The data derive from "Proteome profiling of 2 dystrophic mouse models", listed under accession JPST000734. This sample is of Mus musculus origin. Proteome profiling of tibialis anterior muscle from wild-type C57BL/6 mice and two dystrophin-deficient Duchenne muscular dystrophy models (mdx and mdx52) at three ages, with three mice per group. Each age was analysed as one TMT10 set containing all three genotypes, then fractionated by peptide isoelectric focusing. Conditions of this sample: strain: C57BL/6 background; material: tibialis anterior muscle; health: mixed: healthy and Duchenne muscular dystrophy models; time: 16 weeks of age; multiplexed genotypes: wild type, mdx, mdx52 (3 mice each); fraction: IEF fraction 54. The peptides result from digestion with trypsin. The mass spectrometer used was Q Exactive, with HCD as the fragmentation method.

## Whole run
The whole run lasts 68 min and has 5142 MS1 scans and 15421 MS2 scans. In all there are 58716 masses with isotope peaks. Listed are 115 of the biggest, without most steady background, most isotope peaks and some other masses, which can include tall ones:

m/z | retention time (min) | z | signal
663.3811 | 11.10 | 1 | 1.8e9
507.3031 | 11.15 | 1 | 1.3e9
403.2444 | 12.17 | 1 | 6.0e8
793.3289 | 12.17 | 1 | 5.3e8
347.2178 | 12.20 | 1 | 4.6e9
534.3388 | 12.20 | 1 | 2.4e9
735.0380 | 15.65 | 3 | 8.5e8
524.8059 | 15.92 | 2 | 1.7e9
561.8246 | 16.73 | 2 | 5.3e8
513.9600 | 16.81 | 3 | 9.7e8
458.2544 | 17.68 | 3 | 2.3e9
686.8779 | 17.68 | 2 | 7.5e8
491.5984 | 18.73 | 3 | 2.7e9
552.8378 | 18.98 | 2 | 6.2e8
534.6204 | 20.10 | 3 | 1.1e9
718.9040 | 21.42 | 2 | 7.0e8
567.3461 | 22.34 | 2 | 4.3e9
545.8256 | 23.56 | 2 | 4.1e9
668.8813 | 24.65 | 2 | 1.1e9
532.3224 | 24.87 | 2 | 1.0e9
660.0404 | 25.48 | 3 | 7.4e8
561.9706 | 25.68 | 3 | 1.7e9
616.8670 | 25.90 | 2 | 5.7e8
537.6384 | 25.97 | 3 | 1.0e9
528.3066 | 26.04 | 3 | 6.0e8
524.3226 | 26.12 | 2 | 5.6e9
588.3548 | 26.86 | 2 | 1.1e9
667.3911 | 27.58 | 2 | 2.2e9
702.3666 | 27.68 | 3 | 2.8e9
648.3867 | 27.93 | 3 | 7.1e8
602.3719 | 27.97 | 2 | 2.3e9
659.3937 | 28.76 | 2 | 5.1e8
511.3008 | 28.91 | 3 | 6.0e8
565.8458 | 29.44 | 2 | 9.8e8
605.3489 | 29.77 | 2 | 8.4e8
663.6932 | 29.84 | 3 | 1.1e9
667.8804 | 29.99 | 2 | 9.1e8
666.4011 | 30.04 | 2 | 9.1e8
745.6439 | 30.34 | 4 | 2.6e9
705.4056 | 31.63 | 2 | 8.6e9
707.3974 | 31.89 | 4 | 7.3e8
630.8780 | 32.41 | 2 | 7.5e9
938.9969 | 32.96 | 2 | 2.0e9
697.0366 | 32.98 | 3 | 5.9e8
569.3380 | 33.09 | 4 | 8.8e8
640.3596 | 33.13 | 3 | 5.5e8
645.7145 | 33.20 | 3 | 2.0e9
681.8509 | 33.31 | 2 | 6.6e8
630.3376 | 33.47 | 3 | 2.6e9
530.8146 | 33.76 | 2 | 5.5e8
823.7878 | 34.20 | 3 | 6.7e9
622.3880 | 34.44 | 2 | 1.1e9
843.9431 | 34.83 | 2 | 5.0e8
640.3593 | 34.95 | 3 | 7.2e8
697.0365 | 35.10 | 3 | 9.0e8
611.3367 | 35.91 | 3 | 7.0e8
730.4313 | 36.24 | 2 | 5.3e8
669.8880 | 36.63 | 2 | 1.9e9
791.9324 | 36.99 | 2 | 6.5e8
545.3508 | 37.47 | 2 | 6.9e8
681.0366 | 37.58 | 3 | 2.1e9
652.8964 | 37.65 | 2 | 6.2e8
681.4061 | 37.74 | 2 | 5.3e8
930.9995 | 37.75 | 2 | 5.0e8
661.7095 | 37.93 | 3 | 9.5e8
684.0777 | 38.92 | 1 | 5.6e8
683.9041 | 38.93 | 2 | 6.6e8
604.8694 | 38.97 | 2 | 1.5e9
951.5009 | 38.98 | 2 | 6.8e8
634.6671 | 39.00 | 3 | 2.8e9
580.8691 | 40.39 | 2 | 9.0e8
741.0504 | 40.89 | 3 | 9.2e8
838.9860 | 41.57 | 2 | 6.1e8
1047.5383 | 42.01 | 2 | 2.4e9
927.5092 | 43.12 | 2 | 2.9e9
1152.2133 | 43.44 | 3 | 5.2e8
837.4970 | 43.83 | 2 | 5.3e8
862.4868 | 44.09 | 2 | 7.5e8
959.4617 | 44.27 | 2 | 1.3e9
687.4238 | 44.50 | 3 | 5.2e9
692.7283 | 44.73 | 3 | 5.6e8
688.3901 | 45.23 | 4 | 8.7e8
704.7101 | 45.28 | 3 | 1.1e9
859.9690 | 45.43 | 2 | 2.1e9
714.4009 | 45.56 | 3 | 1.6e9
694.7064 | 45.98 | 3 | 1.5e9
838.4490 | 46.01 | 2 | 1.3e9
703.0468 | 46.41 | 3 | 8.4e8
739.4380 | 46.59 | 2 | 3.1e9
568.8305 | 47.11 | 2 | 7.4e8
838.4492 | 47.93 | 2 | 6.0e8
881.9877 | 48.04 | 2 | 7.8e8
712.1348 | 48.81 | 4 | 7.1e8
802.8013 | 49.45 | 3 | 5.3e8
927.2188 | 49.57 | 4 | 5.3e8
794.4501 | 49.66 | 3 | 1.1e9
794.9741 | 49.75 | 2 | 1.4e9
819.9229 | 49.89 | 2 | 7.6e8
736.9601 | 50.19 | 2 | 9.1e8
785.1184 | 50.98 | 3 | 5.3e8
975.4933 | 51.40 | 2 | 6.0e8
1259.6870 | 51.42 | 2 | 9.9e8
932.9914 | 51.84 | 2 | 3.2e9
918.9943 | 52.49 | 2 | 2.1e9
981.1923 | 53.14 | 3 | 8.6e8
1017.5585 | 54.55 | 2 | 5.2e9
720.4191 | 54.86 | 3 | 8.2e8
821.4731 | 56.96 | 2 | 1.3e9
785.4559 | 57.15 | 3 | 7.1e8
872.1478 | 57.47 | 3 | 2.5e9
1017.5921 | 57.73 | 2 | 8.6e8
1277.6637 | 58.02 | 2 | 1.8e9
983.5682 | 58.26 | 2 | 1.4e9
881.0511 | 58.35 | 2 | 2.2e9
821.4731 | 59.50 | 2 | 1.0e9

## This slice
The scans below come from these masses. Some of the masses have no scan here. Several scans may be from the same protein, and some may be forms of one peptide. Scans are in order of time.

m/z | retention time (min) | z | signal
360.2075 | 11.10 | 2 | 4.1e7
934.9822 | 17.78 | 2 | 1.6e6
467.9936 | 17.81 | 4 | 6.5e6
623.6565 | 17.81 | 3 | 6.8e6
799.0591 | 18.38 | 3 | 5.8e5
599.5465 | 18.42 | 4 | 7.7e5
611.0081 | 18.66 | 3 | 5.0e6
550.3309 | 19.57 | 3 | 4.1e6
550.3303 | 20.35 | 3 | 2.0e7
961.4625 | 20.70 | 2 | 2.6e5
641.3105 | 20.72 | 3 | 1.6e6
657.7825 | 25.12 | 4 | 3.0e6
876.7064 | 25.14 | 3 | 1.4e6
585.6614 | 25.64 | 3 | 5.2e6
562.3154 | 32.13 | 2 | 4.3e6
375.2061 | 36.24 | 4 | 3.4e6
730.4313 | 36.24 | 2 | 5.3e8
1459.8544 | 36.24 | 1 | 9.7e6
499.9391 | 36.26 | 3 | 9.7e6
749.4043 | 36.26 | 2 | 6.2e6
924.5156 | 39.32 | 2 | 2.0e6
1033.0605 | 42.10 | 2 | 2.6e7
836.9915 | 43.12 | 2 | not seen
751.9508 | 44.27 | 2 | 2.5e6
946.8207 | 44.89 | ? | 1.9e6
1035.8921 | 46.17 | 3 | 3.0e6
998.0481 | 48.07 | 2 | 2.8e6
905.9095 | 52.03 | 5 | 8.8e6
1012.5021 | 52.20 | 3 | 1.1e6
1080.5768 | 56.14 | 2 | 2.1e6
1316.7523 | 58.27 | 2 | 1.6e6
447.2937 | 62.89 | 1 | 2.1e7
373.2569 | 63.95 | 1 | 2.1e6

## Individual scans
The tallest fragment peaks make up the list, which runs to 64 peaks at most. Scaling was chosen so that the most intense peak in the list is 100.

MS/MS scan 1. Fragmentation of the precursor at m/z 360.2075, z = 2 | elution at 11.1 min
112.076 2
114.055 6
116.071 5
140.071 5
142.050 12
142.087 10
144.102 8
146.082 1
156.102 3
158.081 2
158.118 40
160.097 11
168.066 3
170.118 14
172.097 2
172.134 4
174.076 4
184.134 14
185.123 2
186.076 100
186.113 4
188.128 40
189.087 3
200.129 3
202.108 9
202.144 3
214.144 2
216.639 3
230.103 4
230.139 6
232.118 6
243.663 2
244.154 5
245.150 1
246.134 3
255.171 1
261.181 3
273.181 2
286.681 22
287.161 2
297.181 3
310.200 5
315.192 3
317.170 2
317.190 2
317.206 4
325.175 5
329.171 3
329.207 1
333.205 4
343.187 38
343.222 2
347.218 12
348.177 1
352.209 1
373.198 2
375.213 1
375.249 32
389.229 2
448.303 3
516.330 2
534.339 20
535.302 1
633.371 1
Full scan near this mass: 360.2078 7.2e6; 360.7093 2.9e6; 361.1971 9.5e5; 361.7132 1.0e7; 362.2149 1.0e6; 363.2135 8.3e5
Sequences that fit: no confident match

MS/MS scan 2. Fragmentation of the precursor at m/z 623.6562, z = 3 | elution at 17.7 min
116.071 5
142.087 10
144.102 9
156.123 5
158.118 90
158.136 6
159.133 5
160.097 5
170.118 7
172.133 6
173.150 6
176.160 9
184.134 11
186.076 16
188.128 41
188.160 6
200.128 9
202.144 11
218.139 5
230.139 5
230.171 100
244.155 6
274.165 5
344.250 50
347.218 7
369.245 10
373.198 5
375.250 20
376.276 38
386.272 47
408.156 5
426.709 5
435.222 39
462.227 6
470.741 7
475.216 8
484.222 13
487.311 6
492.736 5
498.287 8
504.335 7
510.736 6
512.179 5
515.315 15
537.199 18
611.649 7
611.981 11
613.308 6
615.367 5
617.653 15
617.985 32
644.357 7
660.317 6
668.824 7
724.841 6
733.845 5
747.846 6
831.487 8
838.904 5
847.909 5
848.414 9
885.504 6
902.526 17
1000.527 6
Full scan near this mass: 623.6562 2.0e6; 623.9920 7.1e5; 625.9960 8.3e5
Sequences that fit:
1) [+229.1629]-REEAAVDAQQQK[+229.1629] + a calcium ion in place of two protons (+37.947 Da) (site open), probability 90%
Fragment ions: y1 (376.276); y2 (504.335); y5 (831.487); y6++ (492.736); y9++ (613.308); b1 (386.272); b2 (515.315); b3 (644.357); b6 (885.504); y2-NH3++ (244.155); y3-NH3 (615.367); y6-NH3++ (484.222); y10-H2O++ (668.824); b2-NH3 (498.287); b7-H2O++ (510.736); precursor-H2O+++ (617.653); precursor-NH3+++ (617.985); cleaved tag (230.171)

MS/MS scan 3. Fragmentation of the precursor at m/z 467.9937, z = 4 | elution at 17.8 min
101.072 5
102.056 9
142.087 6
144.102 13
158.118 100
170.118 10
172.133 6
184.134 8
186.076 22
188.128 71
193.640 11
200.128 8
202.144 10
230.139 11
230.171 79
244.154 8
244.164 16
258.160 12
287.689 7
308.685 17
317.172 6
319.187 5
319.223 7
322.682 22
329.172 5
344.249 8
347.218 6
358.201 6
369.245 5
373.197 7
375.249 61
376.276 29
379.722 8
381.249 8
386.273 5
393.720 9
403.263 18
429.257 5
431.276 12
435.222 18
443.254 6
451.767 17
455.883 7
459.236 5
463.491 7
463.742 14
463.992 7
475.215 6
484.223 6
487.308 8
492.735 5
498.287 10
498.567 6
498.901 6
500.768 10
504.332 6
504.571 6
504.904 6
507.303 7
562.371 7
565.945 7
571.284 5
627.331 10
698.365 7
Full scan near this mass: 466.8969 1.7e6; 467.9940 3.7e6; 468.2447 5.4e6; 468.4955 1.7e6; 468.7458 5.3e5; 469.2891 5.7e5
Sequences that fit: unknown

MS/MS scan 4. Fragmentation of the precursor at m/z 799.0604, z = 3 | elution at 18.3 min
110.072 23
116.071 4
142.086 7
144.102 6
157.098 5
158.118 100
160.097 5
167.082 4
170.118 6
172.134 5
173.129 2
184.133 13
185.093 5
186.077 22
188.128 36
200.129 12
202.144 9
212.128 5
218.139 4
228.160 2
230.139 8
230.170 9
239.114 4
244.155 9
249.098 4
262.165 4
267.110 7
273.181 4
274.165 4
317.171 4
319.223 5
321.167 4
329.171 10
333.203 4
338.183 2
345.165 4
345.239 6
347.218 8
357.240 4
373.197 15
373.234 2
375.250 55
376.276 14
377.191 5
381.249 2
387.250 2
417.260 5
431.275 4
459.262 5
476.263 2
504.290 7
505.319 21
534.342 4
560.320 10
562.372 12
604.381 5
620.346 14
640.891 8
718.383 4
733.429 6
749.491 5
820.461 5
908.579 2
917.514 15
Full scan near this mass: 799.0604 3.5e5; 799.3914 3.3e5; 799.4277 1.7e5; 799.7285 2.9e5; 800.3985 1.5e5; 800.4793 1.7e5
Sequences that fit:
1) VTHETSAHEGQTEAPSIDEK[+229.1629], probability 90%
Fragment ions: y1 (376.276); y2 (505.319); y3 (620.346); y4 (733.429); y5 (820.461); y6 (917.514); y6++ (459.262); b3 (338.183); y2-H2O++ (244.155); a2 (173.129); immonium H (110.072); cleaved tag (230.170)

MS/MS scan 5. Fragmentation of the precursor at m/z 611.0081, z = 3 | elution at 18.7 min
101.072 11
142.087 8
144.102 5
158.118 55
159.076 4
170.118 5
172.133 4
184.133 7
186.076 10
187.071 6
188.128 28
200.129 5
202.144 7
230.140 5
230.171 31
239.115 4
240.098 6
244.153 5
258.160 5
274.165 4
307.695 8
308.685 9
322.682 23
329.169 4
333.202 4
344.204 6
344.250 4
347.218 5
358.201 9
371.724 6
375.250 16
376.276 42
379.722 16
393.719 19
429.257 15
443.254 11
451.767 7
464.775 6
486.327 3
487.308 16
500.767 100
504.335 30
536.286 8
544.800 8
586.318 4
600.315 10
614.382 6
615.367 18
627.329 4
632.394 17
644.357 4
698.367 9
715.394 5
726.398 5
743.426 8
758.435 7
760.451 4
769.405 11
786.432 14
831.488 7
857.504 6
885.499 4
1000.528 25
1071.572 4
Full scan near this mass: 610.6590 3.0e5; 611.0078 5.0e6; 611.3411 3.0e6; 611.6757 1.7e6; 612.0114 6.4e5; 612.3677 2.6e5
Relative to scan 2, the neutral mass is about 37.94 Da lighter. Shared peaks include scan 2's b3, b6, y1, y2 and y5.
Sequences that fit:
1) [+229.1629]-REEAAVDAQQQK[+229.1629], probability 99%
Fragment ions: y1 (376.276); y2 (504.335); y3 (632.394); y4 (760.451); y5 (831.488); b2++ (258.160); b3 (644.357); b3++ (322.682); b4 (715.394); b4++ (358.201); b5 (786.432); b5++ (393.719); b6 (885.499); b6++ (443.254); b7 (1000.528); b7++ (500.767); b8 (1071.572); b8++ (536.286); b9++ (600.315); y2-H2O (486.327); y2-NH3 (487.308); y3-H2O (614.382); y3-NH3 (615.367); y4-NH3 (743.426); b3-NH3 (627.329); b4-NH3 (698.367); b5-NH3 (769.405); a5 (758.435); a6 (857.504); int. DA-CO (159.076); int. DA (187.071); immonium Q (101.072); cleaved tag (230.171)

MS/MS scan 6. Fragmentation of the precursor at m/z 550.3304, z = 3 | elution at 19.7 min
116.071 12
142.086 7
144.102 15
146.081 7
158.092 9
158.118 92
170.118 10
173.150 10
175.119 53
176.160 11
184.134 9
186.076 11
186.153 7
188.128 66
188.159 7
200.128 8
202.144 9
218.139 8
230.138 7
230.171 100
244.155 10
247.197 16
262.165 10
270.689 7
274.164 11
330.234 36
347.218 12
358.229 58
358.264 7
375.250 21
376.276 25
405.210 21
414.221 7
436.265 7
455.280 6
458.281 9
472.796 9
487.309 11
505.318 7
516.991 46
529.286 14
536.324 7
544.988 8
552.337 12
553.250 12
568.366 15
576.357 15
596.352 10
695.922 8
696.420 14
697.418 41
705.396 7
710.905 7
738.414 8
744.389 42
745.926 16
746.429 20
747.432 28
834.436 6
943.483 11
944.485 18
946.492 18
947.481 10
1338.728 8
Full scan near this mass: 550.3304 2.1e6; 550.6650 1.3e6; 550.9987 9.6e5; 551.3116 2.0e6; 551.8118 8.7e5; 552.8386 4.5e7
Sequences that fit:
1) [+229.1629]-K[+100.0160]K[+229.1629]EEAEK[+229.1629], probability 40%
Fragment ions: y1 (376.276); y2 (505.318); y3 (576.357); y4 (705.396); y5 (834.436); y6++ (596.352); b1 (458.281); b3++ (472.796); y1-H2O (358.264); y2-H2O (487.309); y2-H2O++ (244.155); cleaved tag (230.171)

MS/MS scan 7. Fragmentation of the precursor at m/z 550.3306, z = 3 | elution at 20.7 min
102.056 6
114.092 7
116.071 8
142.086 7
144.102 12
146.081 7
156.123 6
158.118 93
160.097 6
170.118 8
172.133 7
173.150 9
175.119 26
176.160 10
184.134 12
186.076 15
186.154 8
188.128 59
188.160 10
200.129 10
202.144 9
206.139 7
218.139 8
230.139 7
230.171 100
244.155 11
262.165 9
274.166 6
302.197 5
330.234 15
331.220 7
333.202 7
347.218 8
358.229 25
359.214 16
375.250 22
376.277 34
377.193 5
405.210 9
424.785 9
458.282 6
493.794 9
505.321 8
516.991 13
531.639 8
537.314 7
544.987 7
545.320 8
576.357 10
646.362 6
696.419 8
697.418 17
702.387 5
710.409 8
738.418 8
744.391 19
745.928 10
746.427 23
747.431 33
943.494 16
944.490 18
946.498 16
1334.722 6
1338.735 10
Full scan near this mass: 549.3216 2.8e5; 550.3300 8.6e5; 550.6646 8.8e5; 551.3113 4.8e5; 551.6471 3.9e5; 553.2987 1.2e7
Sequences that fit:
1) [+229.1629]-K[+100.0160]K[+229.1629]EEAEK[+229.1629], probability 40%
Fragment ions: y1 (376.277); y2 (505.321); y3 (576.357); b1 (458.282); b4++ (537.314); y2-H2O++ (244.155); immonium E (102.056); cleaved tag (230.171)

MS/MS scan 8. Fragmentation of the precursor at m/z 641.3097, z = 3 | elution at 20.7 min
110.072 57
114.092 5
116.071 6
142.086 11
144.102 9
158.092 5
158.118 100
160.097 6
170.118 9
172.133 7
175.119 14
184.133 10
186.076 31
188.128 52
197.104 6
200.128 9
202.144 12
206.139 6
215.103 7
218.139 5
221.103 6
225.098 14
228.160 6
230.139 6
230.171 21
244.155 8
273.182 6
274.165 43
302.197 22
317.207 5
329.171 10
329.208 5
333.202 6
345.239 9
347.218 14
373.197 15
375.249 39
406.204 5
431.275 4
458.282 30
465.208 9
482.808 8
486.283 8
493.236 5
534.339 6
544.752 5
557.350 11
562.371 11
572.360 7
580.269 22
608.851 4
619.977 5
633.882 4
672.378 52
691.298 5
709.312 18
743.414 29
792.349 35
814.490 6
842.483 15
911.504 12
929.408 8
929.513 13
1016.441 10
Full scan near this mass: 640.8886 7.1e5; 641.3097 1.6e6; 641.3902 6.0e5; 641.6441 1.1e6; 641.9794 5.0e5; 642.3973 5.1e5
Sequences that fit:
1) [+229.1629]-K[+100.0160]VDAVSHM[+15.9949]ESSGSSR, probability 85%
Fragment ions: y1 (175.119); y4 (406.204); y5 (493.236); y6 (580.269); y7 (709.312); b1 (458.282); b2 (557.350); b3 (672.378); b4 (743.414); b5 (842.483); b6 (929.513); y1-NH3 (158.092); y7-H2O (691.298); y8-CH4SO (792.349); y9-CH4SO (929.408); y10-CH4SO (1016.441); b6-H2O (911.504); a5 (814.490); precursor-CH4SO+++ (619.977); immonium H (110.072); cleaved tag (230.171)

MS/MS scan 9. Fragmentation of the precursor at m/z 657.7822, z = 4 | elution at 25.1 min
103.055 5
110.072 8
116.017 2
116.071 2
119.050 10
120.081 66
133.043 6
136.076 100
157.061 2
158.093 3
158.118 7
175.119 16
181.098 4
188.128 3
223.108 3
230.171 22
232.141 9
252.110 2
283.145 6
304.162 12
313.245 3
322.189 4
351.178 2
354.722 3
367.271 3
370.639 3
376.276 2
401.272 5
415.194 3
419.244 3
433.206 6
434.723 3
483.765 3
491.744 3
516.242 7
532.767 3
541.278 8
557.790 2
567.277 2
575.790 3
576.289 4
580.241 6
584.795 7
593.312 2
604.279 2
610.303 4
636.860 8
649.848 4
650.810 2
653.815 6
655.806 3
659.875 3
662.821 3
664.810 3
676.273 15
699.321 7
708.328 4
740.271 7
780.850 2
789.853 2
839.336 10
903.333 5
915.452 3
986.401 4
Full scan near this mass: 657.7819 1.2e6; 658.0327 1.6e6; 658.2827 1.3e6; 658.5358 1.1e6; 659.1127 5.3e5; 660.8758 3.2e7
Sequences that fit:
1) VNHK[+229.1629]EEDSC[+57.0215]SYFYC[+57.0215]M[+15.9949]EER, probability 99%
Fragment ions: y1 (175.119); y2 (304.162); y3 (433.206); y4 (580.241); y5 (740.271); y5++ (370.639); y6 (903.333); b3 (351.178); b4++ (354.722); b5++ (419.244); b6++ (483.765); b7++ (541.278); b8++ (584.795); b9++ (664.810); b10++ (708.328); b11++ (789.853); y1-NH3 (158.093); y3-H2O (415.194); y4-CH4SO (516.242); y5-CH4SO (676.273); y6-CH4SO (839.336); y7-CH4SO (986.401); b7-NH3++ (532.767); b8-H2O++ (575.790); b9-H2O++ (655.806); b10-H2O++ (699.321); b11-H2O++ (780.850); int. NH (252.110); immonium H (110.072); immonium F (120.081); immonium C(cam) (133.043); immonium Y (136.076); cleaved tag (230.171); b8-H2O++ isotope (576.289)

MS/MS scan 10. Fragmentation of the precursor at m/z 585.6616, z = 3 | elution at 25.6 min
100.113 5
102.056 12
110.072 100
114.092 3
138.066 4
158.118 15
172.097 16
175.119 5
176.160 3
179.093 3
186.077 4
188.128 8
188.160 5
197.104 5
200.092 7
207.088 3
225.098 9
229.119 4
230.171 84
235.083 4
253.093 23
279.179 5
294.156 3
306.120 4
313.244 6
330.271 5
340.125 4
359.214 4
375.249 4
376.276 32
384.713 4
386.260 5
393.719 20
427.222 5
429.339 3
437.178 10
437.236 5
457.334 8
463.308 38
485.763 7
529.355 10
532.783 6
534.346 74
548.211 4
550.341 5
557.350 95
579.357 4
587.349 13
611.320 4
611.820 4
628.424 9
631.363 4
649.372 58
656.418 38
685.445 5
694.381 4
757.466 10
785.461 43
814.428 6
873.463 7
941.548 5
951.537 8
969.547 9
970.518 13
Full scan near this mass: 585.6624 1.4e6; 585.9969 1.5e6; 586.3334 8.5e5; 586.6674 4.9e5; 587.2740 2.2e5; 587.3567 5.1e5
Sequences that fit:
1) [+229.1629]-VK[+100.0160]VEPSHDASK[+229.1629], probability 90%
Fragment ions: y1 (376.276); y2 (463.308); y3 (534.346); y4 (649.372); y5++ (393.719); y6 (873.463); y6++ (437.236); y7 (970.518); y7++ (485.763); b2 (557.350); b2++ (279.179); b3 (656.418); b4 (785.461); b6 (969.547); b8++ (611.320); y4-H2O (631.363); b6-H2O (951.537); a2 (529.355); a3 (628.424); a4 (757.466); a6 (941.548); int. SH-CO (197.104); int. SH-H2O (207.088); int. SH (225.098); int. VE (229.119); int. HD (253.093); int. SHD (340.125); int. PSHD (437.178); immonium E (102.056); immonium H (110.072); cleaved tag (230.171); b8++ isotope (611.820)

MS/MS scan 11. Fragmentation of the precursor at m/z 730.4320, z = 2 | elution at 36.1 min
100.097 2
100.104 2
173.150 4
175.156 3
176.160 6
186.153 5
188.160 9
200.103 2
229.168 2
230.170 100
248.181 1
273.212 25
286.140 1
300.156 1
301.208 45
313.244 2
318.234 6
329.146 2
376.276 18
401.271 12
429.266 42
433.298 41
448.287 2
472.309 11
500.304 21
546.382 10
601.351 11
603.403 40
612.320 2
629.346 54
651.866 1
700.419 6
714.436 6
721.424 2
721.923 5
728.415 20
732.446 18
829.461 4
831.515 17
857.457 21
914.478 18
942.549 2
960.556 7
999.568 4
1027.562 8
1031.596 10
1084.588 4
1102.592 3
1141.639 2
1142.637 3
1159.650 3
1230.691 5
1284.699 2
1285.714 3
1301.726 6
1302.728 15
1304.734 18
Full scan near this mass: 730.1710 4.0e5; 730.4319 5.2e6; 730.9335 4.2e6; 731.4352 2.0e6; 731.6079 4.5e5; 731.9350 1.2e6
Sequences that fit:
1) [+229.1629]-AQAEVEGLGK[+229.1629], probability 99%
Fragment ions: y1 (376.276); y2 (433.298); y3 (546.382); y4 (603.403); y5 (732.446); y6 (831.515); y7 (960.556); y8 (1031.596); y9 (1159.650); b1 (301.208); b2 (429.266); b3 (500.304); b4 (629.346); b5 (728.415); b6 (857.457); b7 (914.478); b8 (1027.562); b9 (1084.588); y5-H2O (714.436); y7-H2O (942.549); y9-H2O (1141.639); y9-NH3 (1142.637); b4-NH3 (612.320); a1 (273.212); a2 (401.271); a3 (472.309); a4 (601.351); a5 (700.419); a6 (829.461); a8 (999.568); precursor-H2O++ (721.424); precursor-NH3++ (721.923); int. QA (200.103); int. VEG (286.140); int. AEV (300.156); int. QAE (329.146); cleaved tag (230.170)

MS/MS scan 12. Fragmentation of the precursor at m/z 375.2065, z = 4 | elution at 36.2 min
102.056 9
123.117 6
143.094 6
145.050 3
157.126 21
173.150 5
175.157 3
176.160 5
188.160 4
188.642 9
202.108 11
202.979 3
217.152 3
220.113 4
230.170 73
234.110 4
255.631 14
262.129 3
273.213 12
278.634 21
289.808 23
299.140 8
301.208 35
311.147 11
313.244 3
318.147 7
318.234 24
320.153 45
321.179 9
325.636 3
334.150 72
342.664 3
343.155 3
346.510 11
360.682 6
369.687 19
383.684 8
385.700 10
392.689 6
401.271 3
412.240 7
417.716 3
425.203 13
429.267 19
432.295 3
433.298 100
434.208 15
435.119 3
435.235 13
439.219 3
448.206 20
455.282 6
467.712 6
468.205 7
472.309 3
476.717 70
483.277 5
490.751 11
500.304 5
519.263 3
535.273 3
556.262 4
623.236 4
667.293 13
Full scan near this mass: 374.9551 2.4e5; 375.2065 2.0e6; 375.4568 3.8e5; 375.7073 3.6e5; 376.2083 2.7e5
Sequences that fit: no peptide assigned

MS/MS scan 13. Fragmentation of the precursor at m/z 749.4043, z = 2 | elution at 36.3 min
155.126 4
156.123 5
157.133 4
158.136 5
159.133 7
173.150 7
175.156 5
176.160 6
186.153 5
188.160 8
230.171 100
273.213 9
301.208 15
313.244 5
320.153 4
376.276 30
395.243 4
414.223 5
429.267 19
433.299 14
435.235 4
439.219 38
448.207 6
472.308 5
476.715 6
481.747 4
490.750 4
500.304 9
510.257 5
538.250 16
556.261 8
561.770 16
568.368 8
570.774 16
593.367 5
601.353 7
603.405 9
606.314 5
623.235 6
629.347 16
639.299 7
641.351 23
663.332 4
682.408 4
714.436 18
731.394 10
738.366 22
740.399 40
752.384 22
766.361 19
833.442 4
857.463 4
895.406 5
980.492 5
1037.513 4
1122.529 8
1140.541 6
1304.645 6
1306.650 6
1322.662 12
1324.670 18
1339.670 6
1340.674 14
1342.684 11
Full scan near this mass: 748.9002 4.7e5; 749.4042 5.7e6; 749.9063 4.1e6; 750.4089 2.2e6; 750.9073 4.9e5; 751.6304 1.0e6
Relative to scan 11, this peptide measures about 37.94 Da heavier. Shared peaks include that scan's b1, b2, b3, b4, y1, y2 and y4. Moved by the same mass: scan 11's b6 to 895.406, b9 to 1122.529.
Sequences that fit:
1) [+229.1629]-AQAEVEGLGK[+229.1629], carrying a calcium ion in place of two protons (+37.947 Da) at an undetermined site, probability 90%
Fragment ions: y1 (376.276); y2 (433.299); y4 (603.405); y6++ (435.235); b1 (301.208); b2 (429.267); b3 (500.304); b4 (629.347); b6 (895.406); b9 (1122.529); y5-H2O (752.384); y7-H2O (980.492); y7-H2O++ (490.750); a1 (273.213); a3 (472.308); a4 (601.353); precursor-H2O++ (740.399); cleaved tag (230.171)

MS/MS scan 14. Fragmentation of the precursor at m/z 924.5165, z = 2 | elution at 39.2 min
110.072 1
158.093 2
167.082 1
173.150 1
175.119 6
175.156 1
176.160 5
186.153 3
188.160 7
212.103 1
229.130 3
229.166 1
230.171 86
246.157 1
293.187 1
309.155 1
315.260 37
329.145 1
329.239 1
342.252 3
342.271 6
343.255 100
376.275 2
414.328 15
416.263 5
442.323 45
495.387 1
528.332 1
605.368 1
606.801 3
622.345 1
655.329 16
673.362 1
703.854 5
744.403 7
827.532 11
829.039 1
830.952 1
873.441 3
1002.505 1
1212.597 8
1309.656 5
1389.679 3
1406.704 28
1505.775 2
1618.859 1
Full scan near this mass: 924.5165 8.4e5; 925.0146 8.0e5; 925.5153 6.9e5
Sequences that fit:
1) [+229.1629]-LVPPPNQEAQEAVAR, probability 99%
Fragment ions: y1 (175.119); y2 (246.157); y4 (416.263); y6 (673.362); y7 (744.403); y8 (873.441); y11 (1212.597); y11++ (606.801); y12 (1309.656); y12++ (655.329); y13 (1406.704); y13++ (703.854); y14 (1505.775); b1 (343.255); b2 (442.323); y1-NH3 (158.093); y2-NH3 (229.130); y13-NH3 (1389.679); a1 (315.260); a2 (414.328); int. PN (212.103); int. PPN (309.155); int. QEA (329.145); cleaved tag (230.171)

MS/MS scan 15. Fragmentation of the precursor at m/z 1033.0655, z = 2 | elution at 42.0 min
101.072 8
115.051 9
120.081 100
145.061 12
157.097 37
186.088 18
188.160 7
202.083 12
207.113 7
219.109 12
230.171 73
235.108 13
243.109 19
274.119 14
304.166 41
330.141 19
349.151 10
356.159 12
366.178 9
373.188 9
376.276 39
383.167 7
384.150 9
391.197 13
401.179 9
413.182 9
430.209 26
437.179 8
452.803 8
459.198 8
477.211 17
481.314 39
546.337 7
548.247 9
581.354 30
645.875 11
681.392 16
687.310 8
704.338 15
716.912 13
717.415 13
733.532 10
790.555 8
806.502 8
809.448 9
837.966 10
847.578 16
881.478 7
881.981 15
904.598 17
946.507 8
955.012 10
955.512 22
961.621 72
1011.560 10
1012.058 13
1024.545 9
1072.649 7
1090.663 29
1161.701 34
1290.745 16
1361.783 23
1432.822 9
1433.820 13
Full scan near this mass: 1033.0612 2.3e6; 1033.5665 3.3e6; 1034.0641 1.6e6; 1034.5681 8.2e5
Sequences that fit: no reliable match

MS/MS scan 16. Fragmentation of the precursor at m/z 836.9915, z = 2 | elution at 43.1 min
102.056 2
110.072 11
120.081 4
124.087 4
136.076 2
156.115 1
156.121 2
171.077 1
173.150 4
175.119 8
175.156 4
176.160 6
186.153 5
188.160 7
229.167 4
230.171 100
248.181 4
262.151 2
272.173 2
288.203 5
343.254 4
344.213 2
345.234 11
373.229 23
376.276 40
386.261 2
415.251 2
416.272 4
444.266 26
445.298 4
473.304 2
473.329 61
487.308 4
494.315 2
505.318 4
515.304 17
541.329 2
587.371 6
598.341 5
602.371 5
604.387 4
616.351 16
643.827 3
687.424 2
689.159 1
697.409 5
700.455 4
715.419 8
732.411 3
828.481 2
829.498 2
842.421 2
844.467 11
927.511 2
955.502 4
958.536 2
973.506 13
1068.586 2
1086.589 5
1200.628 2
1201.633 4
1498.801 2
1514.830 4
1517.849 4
Sequences that fit:
1) [+229.1629]-E[+14.0157]AATVEELNPK[+229.1629], probability 90%
Fragment ions: y1 (376.276); y2 (473.329); y3 (587.371); y4 (700.455); y5 (829.498); y5++ (415.251); y6 (958.536); b1 (373.229); b2 (444.266); b3 (515.304); b4 (616.351); b5 (715.419); b6 (844.467); b7 (973.506); b8 (1086.589); b9 (1200.628); b4-H2O (598.341); b5-H2O (697.409); b7-H2O (955.502); b8-H2O (1068.586); a1 (345.234); a2 (416.272); a3 (487.308); a5 (687.424); immonium E (102.056); cleaved tag (230.171)

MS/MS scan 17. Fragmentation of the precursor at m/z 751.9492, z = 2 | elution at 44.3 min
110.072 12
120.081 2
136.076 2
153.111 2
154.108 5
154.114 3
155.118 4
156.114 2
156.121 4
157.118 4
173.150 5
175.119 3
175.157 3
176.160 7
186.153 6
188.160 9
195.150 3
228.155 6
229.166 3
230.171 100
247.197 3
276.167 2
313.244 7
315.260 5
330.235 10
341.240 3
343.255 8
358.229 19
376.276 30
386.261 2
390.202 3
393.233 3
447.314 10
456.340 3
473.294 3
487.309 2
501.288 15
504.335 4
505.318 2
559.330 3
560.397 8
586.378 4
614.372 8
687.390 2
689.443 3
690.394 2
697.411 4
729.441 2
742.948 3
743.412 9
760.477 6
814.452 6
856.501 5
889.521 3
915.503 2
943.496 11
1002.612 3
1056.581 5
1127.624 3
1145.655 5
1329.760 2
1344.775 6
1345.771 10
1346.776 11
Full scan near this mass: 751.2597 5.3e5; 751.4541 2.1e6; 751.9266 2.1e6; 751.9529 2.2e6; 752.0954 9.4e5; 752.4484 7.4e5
Sequences that fit:
1) [+229.1629]-QE[+14.0157]LEAELAK[+229.1629], probability 90%
Fragment ions: y1 (376.276); y2 (447.314); y3 (560.397); y4 (689.443); y5 (760.477); y6 (889.521); y7 (1002.612); y8 (1145.655); b1 (358.229); b2 (501.288); b3 (614.372); b4 (743.412); b5 (814.452); b6 (943.496); b7 (1056.581); b8 (1127.624); a1 (330.235); a2 (473.294); a3 (586.378); a6 (915.503); precursor-H2O++ (742.948); cleaved tag (230.171)

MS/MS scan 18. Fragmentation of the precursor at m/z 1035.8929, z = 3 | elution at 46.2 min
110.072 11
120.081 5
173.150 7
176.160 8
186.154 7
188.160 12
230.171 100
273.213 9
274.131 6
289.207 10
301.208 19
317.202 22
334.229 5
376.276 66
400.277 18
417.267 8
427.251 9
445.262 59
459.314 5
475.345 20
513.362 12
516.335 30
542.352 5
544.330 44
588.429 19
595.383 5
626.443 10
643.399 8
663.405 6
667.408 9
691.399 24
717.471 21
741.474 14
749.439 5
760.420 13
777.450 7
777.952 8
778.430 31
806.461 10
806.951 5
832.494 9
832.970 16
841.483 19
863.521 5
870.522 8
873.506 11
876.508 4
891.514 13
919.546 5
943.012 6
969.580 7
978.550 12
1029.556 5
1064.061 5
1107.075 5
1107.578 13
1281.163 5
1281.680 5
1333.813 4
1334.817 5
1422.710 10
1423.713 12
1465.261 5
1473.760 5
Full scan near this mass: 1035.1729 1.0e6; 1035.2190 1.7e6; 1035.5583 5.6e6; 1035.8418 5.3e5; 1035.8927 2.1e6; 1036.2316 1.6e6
Sequences that fit:
1) [+229.1629]-SQVFSISGGQSDQGYGSK[+229.1629]DELVK[+229.1629] at M+2, probability 98%
Fragment ions: y1 (376.276); y2 (475.345); y3 (588.429); y4 (717.471); y5 (832.494); y6++ (595.383); y8 (1333.813); y8++ (667.408); y10++ (777.450); y11++ (841.483); y17++ (1107.075); b1 (317.202); b2 (445.262); b3 (544.330); b4 (691.399); b5 (778.430); b6 (891.514); b7 (978.550); b12 (1422.710); y11-NH3++ (832.970); b2-H2O (427.251); b5-H2O (760.420); b6-H2O (873.506); a1 (289.207); a2 (417.267); a3 (516.335); a4 (663.405); a6 (863.521); precursor-NH3+++ (1029.556); immonium F (120.081); cleaved tag (230.171); y10++ isotope (777.952); y17++ isotope (1107.578); y8 isotope (1334.817); b12 isotope (1423.713)

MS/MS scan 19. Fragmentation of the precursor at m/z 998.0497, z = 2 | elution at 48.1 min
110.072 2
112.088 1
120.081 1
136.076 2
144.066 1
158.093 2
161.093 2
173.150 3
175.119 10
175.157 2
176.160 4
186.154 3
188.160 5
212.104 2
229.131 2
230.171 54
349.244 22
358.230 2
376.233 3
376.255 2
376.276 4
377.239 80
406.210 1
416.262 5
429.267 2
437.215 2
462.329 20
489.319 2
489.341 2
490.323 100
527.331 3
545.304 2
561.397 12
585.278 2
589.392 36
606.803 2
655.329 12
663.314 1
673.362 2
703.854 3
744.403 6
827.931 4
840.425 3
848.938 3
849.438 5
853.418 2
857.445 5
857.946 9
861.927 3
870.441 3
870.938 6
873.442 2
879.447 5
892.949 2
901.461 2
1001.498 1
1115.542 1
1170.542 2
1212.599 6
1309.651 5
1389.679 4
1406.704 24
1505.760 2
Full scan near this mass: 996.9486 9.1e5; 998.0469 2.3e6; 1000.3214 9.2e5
Relative to scan 14, this peptide measures about 147.07 Da heavier. Shared peaks include scan 14's y8, y11, y11++, y12, y12++, y13, y13++ and y14. Moved by the same mass: that scan's b1 to 490.323 (b2 here), b2 to 589.392 (b3 here).
Sequences that fit:
1) [+229.1629]-FLVPPPNQEAQEAVAR, probability 99%
Fragment ions: y1 (175.119); y4 (416.262); y5 (545.304); y6 (673.362); y7 (744.403); y8 (873.442); y9 (1001.498); y10 (1115.542); y11 (1212.599); y11++ (606.803); y12 (1309.651); y12++ (655.329); y13 (1406.704); y13++ (703.854); y14 (1505.760); b1 (377.239); b2 (490.323); b3 (589.392); y1-NH3 (158.093); y2-NH3 (229.131); y13-NH3 (1389.679); a1 (349.244); a2 (462.329); a3 (561.397); int. PN (212.104); int. PPPN (406.210); int. PPNQ (437.215); int. PPPNQE (663.314); immonium R-NH3 (112.088); immonium F (120.081); cleaved tag (230.171)

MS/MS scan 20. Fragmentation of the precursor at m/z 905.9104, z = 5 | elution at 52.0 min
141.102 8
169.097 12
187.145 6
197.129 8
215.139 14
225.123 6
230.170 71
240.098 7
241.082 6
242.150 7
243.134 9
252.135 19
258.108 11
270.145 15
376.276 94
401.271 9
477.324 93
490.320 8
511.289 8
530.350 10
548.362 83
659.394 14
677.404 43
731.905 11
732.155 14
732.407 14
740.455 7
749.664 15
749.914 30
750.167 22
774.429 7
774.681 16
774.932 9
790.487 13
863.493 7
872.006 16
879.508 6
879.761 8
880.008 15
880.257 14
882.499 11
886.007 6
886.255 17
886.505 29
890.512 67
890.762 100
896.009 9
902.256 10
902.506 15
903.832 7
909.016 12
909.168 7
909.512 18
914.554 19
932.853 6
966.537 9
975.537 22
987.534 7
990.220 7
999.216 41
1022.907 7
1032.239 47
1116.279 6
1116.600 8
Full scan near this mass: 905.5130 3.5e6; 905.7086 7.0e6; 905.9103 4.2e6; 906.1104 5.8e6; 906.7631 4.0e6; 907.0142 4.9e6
Sequences that fit:
1) [+229.1629]-STQGAEEVLK[+229.1629]THEEQLK[+229.1629]EAQAVPATLQELEATK[+229.1629] at M+2, probability 90%
Fragment ions: y1 (376.276); y2 (477.324); y3 (548.362); y4 (677.404); y5 (790.487); b18+++ (909.168); b19+++ (932.853); b20+++ (975.537); b21+++ (999.216); b22+++ (1032.239); y3-H2O (530.350); y4-H2O (659.394); y6-NH3 (902.506); int. GAE-H2O (240.098); int. PAT-H2O (252.135); int. GAE (258.108); int. PAT (270.145); int. PATLQ (511.289); cleaved tag (230.170)

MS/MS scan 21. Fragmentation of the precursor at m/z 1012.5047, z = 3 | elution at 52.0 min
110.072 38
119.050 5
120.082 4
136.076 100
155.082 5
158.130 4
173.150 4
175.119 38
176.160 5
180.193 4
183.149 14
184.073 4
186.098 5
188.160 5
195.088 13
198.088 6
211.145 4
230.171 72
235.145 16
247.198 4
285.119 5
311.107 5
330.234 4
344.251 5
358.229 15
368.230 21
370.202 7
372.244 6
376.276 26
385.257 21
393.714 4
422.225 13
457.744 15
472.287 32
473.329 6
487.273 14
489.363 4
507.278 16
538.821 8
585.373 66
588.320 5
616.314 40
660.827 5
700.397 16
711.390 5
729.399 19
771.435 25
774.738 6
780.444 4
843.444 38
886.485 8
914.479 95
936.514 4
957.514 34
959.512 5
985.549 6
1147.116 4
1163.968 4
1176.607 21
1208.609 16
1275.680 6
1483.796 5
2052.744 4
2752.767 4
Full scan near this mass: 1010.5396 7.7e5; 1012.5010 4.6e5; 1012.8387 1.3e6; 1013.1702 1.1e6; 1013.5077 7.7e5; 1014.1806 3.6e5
Sequences that fit:
1) [+229.1629]-QEELGGAVYVYM[+15.9949]NQGGHWADISPLR, probability 99%
Fragment ions: y1 (175.119); y3 (385.257); y4 (472.287); y5 (585.373); y6 (700.397); y7 (771.435); y8 (957.514); y11 (1208.609); b1 (358.229); b2 (487.273); b3 (616.314); b4 (729.399); b6 (843.444); b7 (914.479); b9 (1176.607); b10 (1275.680); y3-NH3 (368.230); b4-H2O (711.390); a1 (330.234); a3 (588.320); a7 (886.485); int. PL-CO (183.149); int. GH (195.088); int. PL (211.145); int. YM[+15.9949] (311.107); immonium H (110.072); immonium Y (136.076); cleaved tag (230.171)

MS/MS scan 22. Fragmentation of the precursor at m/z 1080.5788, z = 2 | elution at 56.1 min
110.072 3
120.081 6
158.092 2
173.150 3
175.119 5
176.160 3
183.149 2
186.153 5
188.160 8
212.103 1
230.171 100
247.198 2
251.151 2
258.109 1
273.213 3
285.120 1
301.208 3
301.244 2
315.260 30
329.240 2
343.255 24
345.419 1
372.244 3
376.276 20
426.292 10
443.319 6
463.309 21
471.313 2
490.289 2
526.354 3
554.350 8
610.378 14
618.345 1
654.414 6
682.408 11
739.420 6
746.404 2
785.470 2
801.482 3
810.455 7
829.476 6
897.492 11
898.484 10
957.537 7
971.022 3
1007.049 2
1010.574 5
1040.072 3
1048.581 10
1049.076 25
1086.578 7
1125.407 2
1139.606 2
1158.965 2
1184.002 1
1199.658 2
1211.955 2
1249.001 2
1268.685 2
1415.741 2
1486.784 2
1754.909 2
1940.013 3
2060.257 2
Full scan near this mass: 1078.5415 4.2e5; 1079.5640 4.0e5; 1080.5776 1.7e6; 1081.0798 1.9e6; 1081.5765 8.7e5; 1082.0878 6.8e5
Sequences that fit:
1) [+229.1629]-IM[+15.9949]QQFQELSAEFSK[+229.1629], probability 99%
Fragment ions: y1 (376.276); y2 (463.309); y3 (610.378); y4 (739.420); y5 (810.455); y6 (897.492); y7 (1010.574); y8 (1139.606); b1 (343.255); b2 (490.289); b3 (618.345); b4 (746.404); b2-CH4SO (426.292); b3-CH4SO (554.350); b4-CH4SO (682.408); b5-CH4SO (829.476); b6-CH4SO (957.537); b7-CH4SO (1086.578); b8-CH4SO (1199.658); b11-CH4SO (1486.784); a1 (315.260); precursor-CH4SO++ (1048.581); immonium F (120.081); cleaved tag (230.171)

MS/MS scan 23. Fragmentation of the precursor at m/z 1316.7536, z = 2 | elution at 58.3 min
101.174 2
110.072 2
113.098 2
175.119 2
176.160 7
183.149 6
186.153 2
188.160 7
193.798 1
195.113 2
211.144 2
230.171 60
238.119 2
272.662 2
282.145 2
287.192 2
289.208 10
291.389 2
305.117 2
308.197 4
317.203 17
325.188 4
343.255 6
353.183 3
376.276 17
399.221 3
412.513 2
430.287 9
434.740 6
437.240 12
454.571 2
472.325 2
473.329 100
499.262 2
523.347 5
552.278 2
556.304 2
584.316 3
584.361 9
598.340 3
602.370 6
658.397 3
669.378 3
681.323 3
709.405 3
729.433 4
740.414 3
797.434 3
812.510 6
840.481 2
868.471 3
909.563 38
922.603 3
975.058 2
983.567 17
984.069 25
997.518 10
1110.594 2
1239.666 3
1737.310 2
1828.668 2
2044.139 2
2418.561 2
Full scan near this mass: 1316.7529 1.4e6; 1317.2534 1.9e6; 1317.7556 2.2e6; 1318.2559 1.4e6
Sequences that fit:
1) [+229.1629]-SPPSAAGAELGALTASIPPLEPK[+229.1629], probability 99%
Fragment ions: y1 (376.276); y2 (473.329); y3 (602.370); y5 (812.510); y6 (909.563); b1 (317.203); b4 (598.340); b5 (669.378); b6 (740.414); b7 (797.434); b8 (868.471); b9 (997.518); b10 (1110.594); y3-H2O (584.361); a1 (289.208); a8 (840.481); int. IP-CO (183.149); int. PP (195.113); int. IP (211.144); int. PPS (282.145); int. IPP (308.197); int. PPSA (353.183); int. PPLE (437.240); cleaved tag (230.171)

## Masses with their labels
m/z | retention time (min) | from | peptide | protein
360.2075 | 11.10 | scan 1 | unlabelled | -
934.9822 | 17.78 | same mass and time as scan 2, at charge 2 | [+229.1629]-REEAAVDAQQQK[+229.1629] + a calcium ion in place of two protons (+37.947 Da) (site open) | Plec
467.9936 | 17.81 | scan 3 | unlabelled | -
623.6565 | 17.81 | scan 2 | [+229.1629]-REEAAVDAQQQK[+229.1629] and a calcium ion in place of two protons (+37.947 Da), position not fixed by the fragments | Plec
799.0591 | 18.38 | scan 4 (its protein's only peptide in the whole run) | VTHETSAHEGQTEAPSIDEK[+229.1629] | Uchl3 (or a close relative) (rests on one peptide)
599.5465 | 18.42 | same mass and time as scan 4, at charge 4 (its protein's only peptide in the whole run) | VTHETSAHEGQTEAPSIDEK[+229.1629] | Uchl3 (or a close relative) (rests on one peptide)
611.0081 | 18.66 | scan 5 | [+229.1629]-REEAAVDAQQQK[+229.1629] | Plec
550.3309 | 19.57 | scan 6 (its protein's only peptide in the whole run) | [+229.1629]-K[+100.0160]K[+229.1629]EEAEK[+229.1629] (only a guess) | Mylk2 (or a close relative), if the peptide is right (rests on one peptide)
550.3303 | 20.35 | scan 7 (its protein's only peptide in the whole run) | [+229.1629]-K[+100.0160]K[+229.1629]EEAEK[+229.1629] (only a guess) | Mylk2 (or a close relative), if the peptide is right (rests on one peptide)
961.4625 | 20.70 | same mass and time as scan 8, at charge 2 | [+229.1629]-K[+100.0160]VDAVSHM[+15.9949]ESSGSSR | Naca
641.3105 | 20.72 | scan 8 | [+229.1629]-K[+100.0160]VDAVSHM[+15.9949]ESSGSSR | Naca
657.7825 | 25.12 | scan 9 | VNHK[+229.1629]EEDSC[+57.0215]SYFYC[+57.0215]M[+15.9949]EER | Mug1
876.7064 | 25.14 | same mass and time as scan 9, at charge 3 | VNHK[+229.1629]EEDSC[+57.0215]SYFYC[+57.0215]M[+15.9949]EER | Mug1
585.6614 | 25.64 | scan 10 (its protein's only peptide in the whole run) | [+229.1629]-VK[+100.0160]VEPSHDASK[+229.1629] | Flna (rests on one peptide)
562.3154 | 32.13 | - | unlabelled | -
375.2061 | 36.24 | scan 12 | unlabelled | -
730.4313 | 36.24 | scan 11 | [+229.1629]-AQAEVEGLGK[+229.1629] | Plec
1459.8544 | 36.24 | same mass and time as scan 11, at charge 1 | [+229.1629]-AQAEVEGLGK[+229.1629] | Plec
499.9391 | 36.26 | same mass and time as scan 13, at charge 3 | [+229.1629]-AQAEVEGLGK[+229.1629] + a calcium ion in place of two protons (+37.947 Da) (site open) | Plec
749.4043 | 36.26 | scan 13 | [+229.1629]-AQAEVEGLGK[+229.1629] + a calcium ion in place of two protons (+37.947 Da) (site open) | Plec
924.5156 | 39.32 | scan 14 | [+229.1629]-LVPPPNQEAQEAVAR | Plec
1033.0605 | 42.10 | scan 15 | unlabelled | -
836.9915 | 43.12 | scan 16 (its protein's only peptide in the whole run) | [+229.1629]-E[+14.0157]AATVEELNPK[+229.1629] | Nap1l4 (rests on one peptide)
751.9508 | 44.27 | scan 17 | [+229.1629]-QE[+14.0157]LEAELAK[+229.1629] | Plec
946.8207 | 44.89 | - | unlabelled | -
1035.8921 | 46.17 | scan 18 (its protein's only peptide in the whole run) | [+229.1629]-SQVFSISGGQSDQGYGSK[+229.1629]DELVK[+229.1629] at M+2 | Dennd4c (rests on one peptide)
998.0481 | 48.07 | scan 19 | [+229.1629]-FLVPPPNQEAQEAVAR | Plec
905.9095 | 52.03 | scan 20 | [+229.1629]-STQGAEEVLK[+229.1629]THEEQLK[+229.1629]EAQAVPATLQELEATK[+229.1629] at M+2 | Plec
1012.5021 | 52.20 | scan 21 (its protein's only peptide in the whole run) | [+229.1629]-QEELGGAVYVYM[+15.9949]NQGGHWADISPLR | Itga7 (rests on one peptide)
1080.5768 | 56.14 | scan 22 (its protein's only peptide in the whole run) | [+229.1629]-IM[+15.9949]QQFQELSAEFSK[+229.1629] | Smcr8 (rests on one peptide)
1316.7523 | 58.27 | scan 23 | [+229.1629]-SPPSAAGAELGALTASIPPLEPK[+229.1629] | Naca
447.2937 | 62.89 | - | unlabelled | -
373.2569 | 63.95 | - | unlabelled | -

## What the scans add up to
- Scans 2, 5, 11, 13, 14, 17, 19 and 20: 6 peptides of Plectin (Plec, Q9QXS1). These scans cover residues 1001-1016, 1174-1183, 1242-1274, 1549-1560 and 1896-1904 of its 4691 residues.
- Scans 8 and 23: 2 peptides of Nascent polypeptide-associated complex subunit alpha, muscle-specific form (Naca, P70670). These scans cover residues 156-178 and 665-679 of its 2187 residues.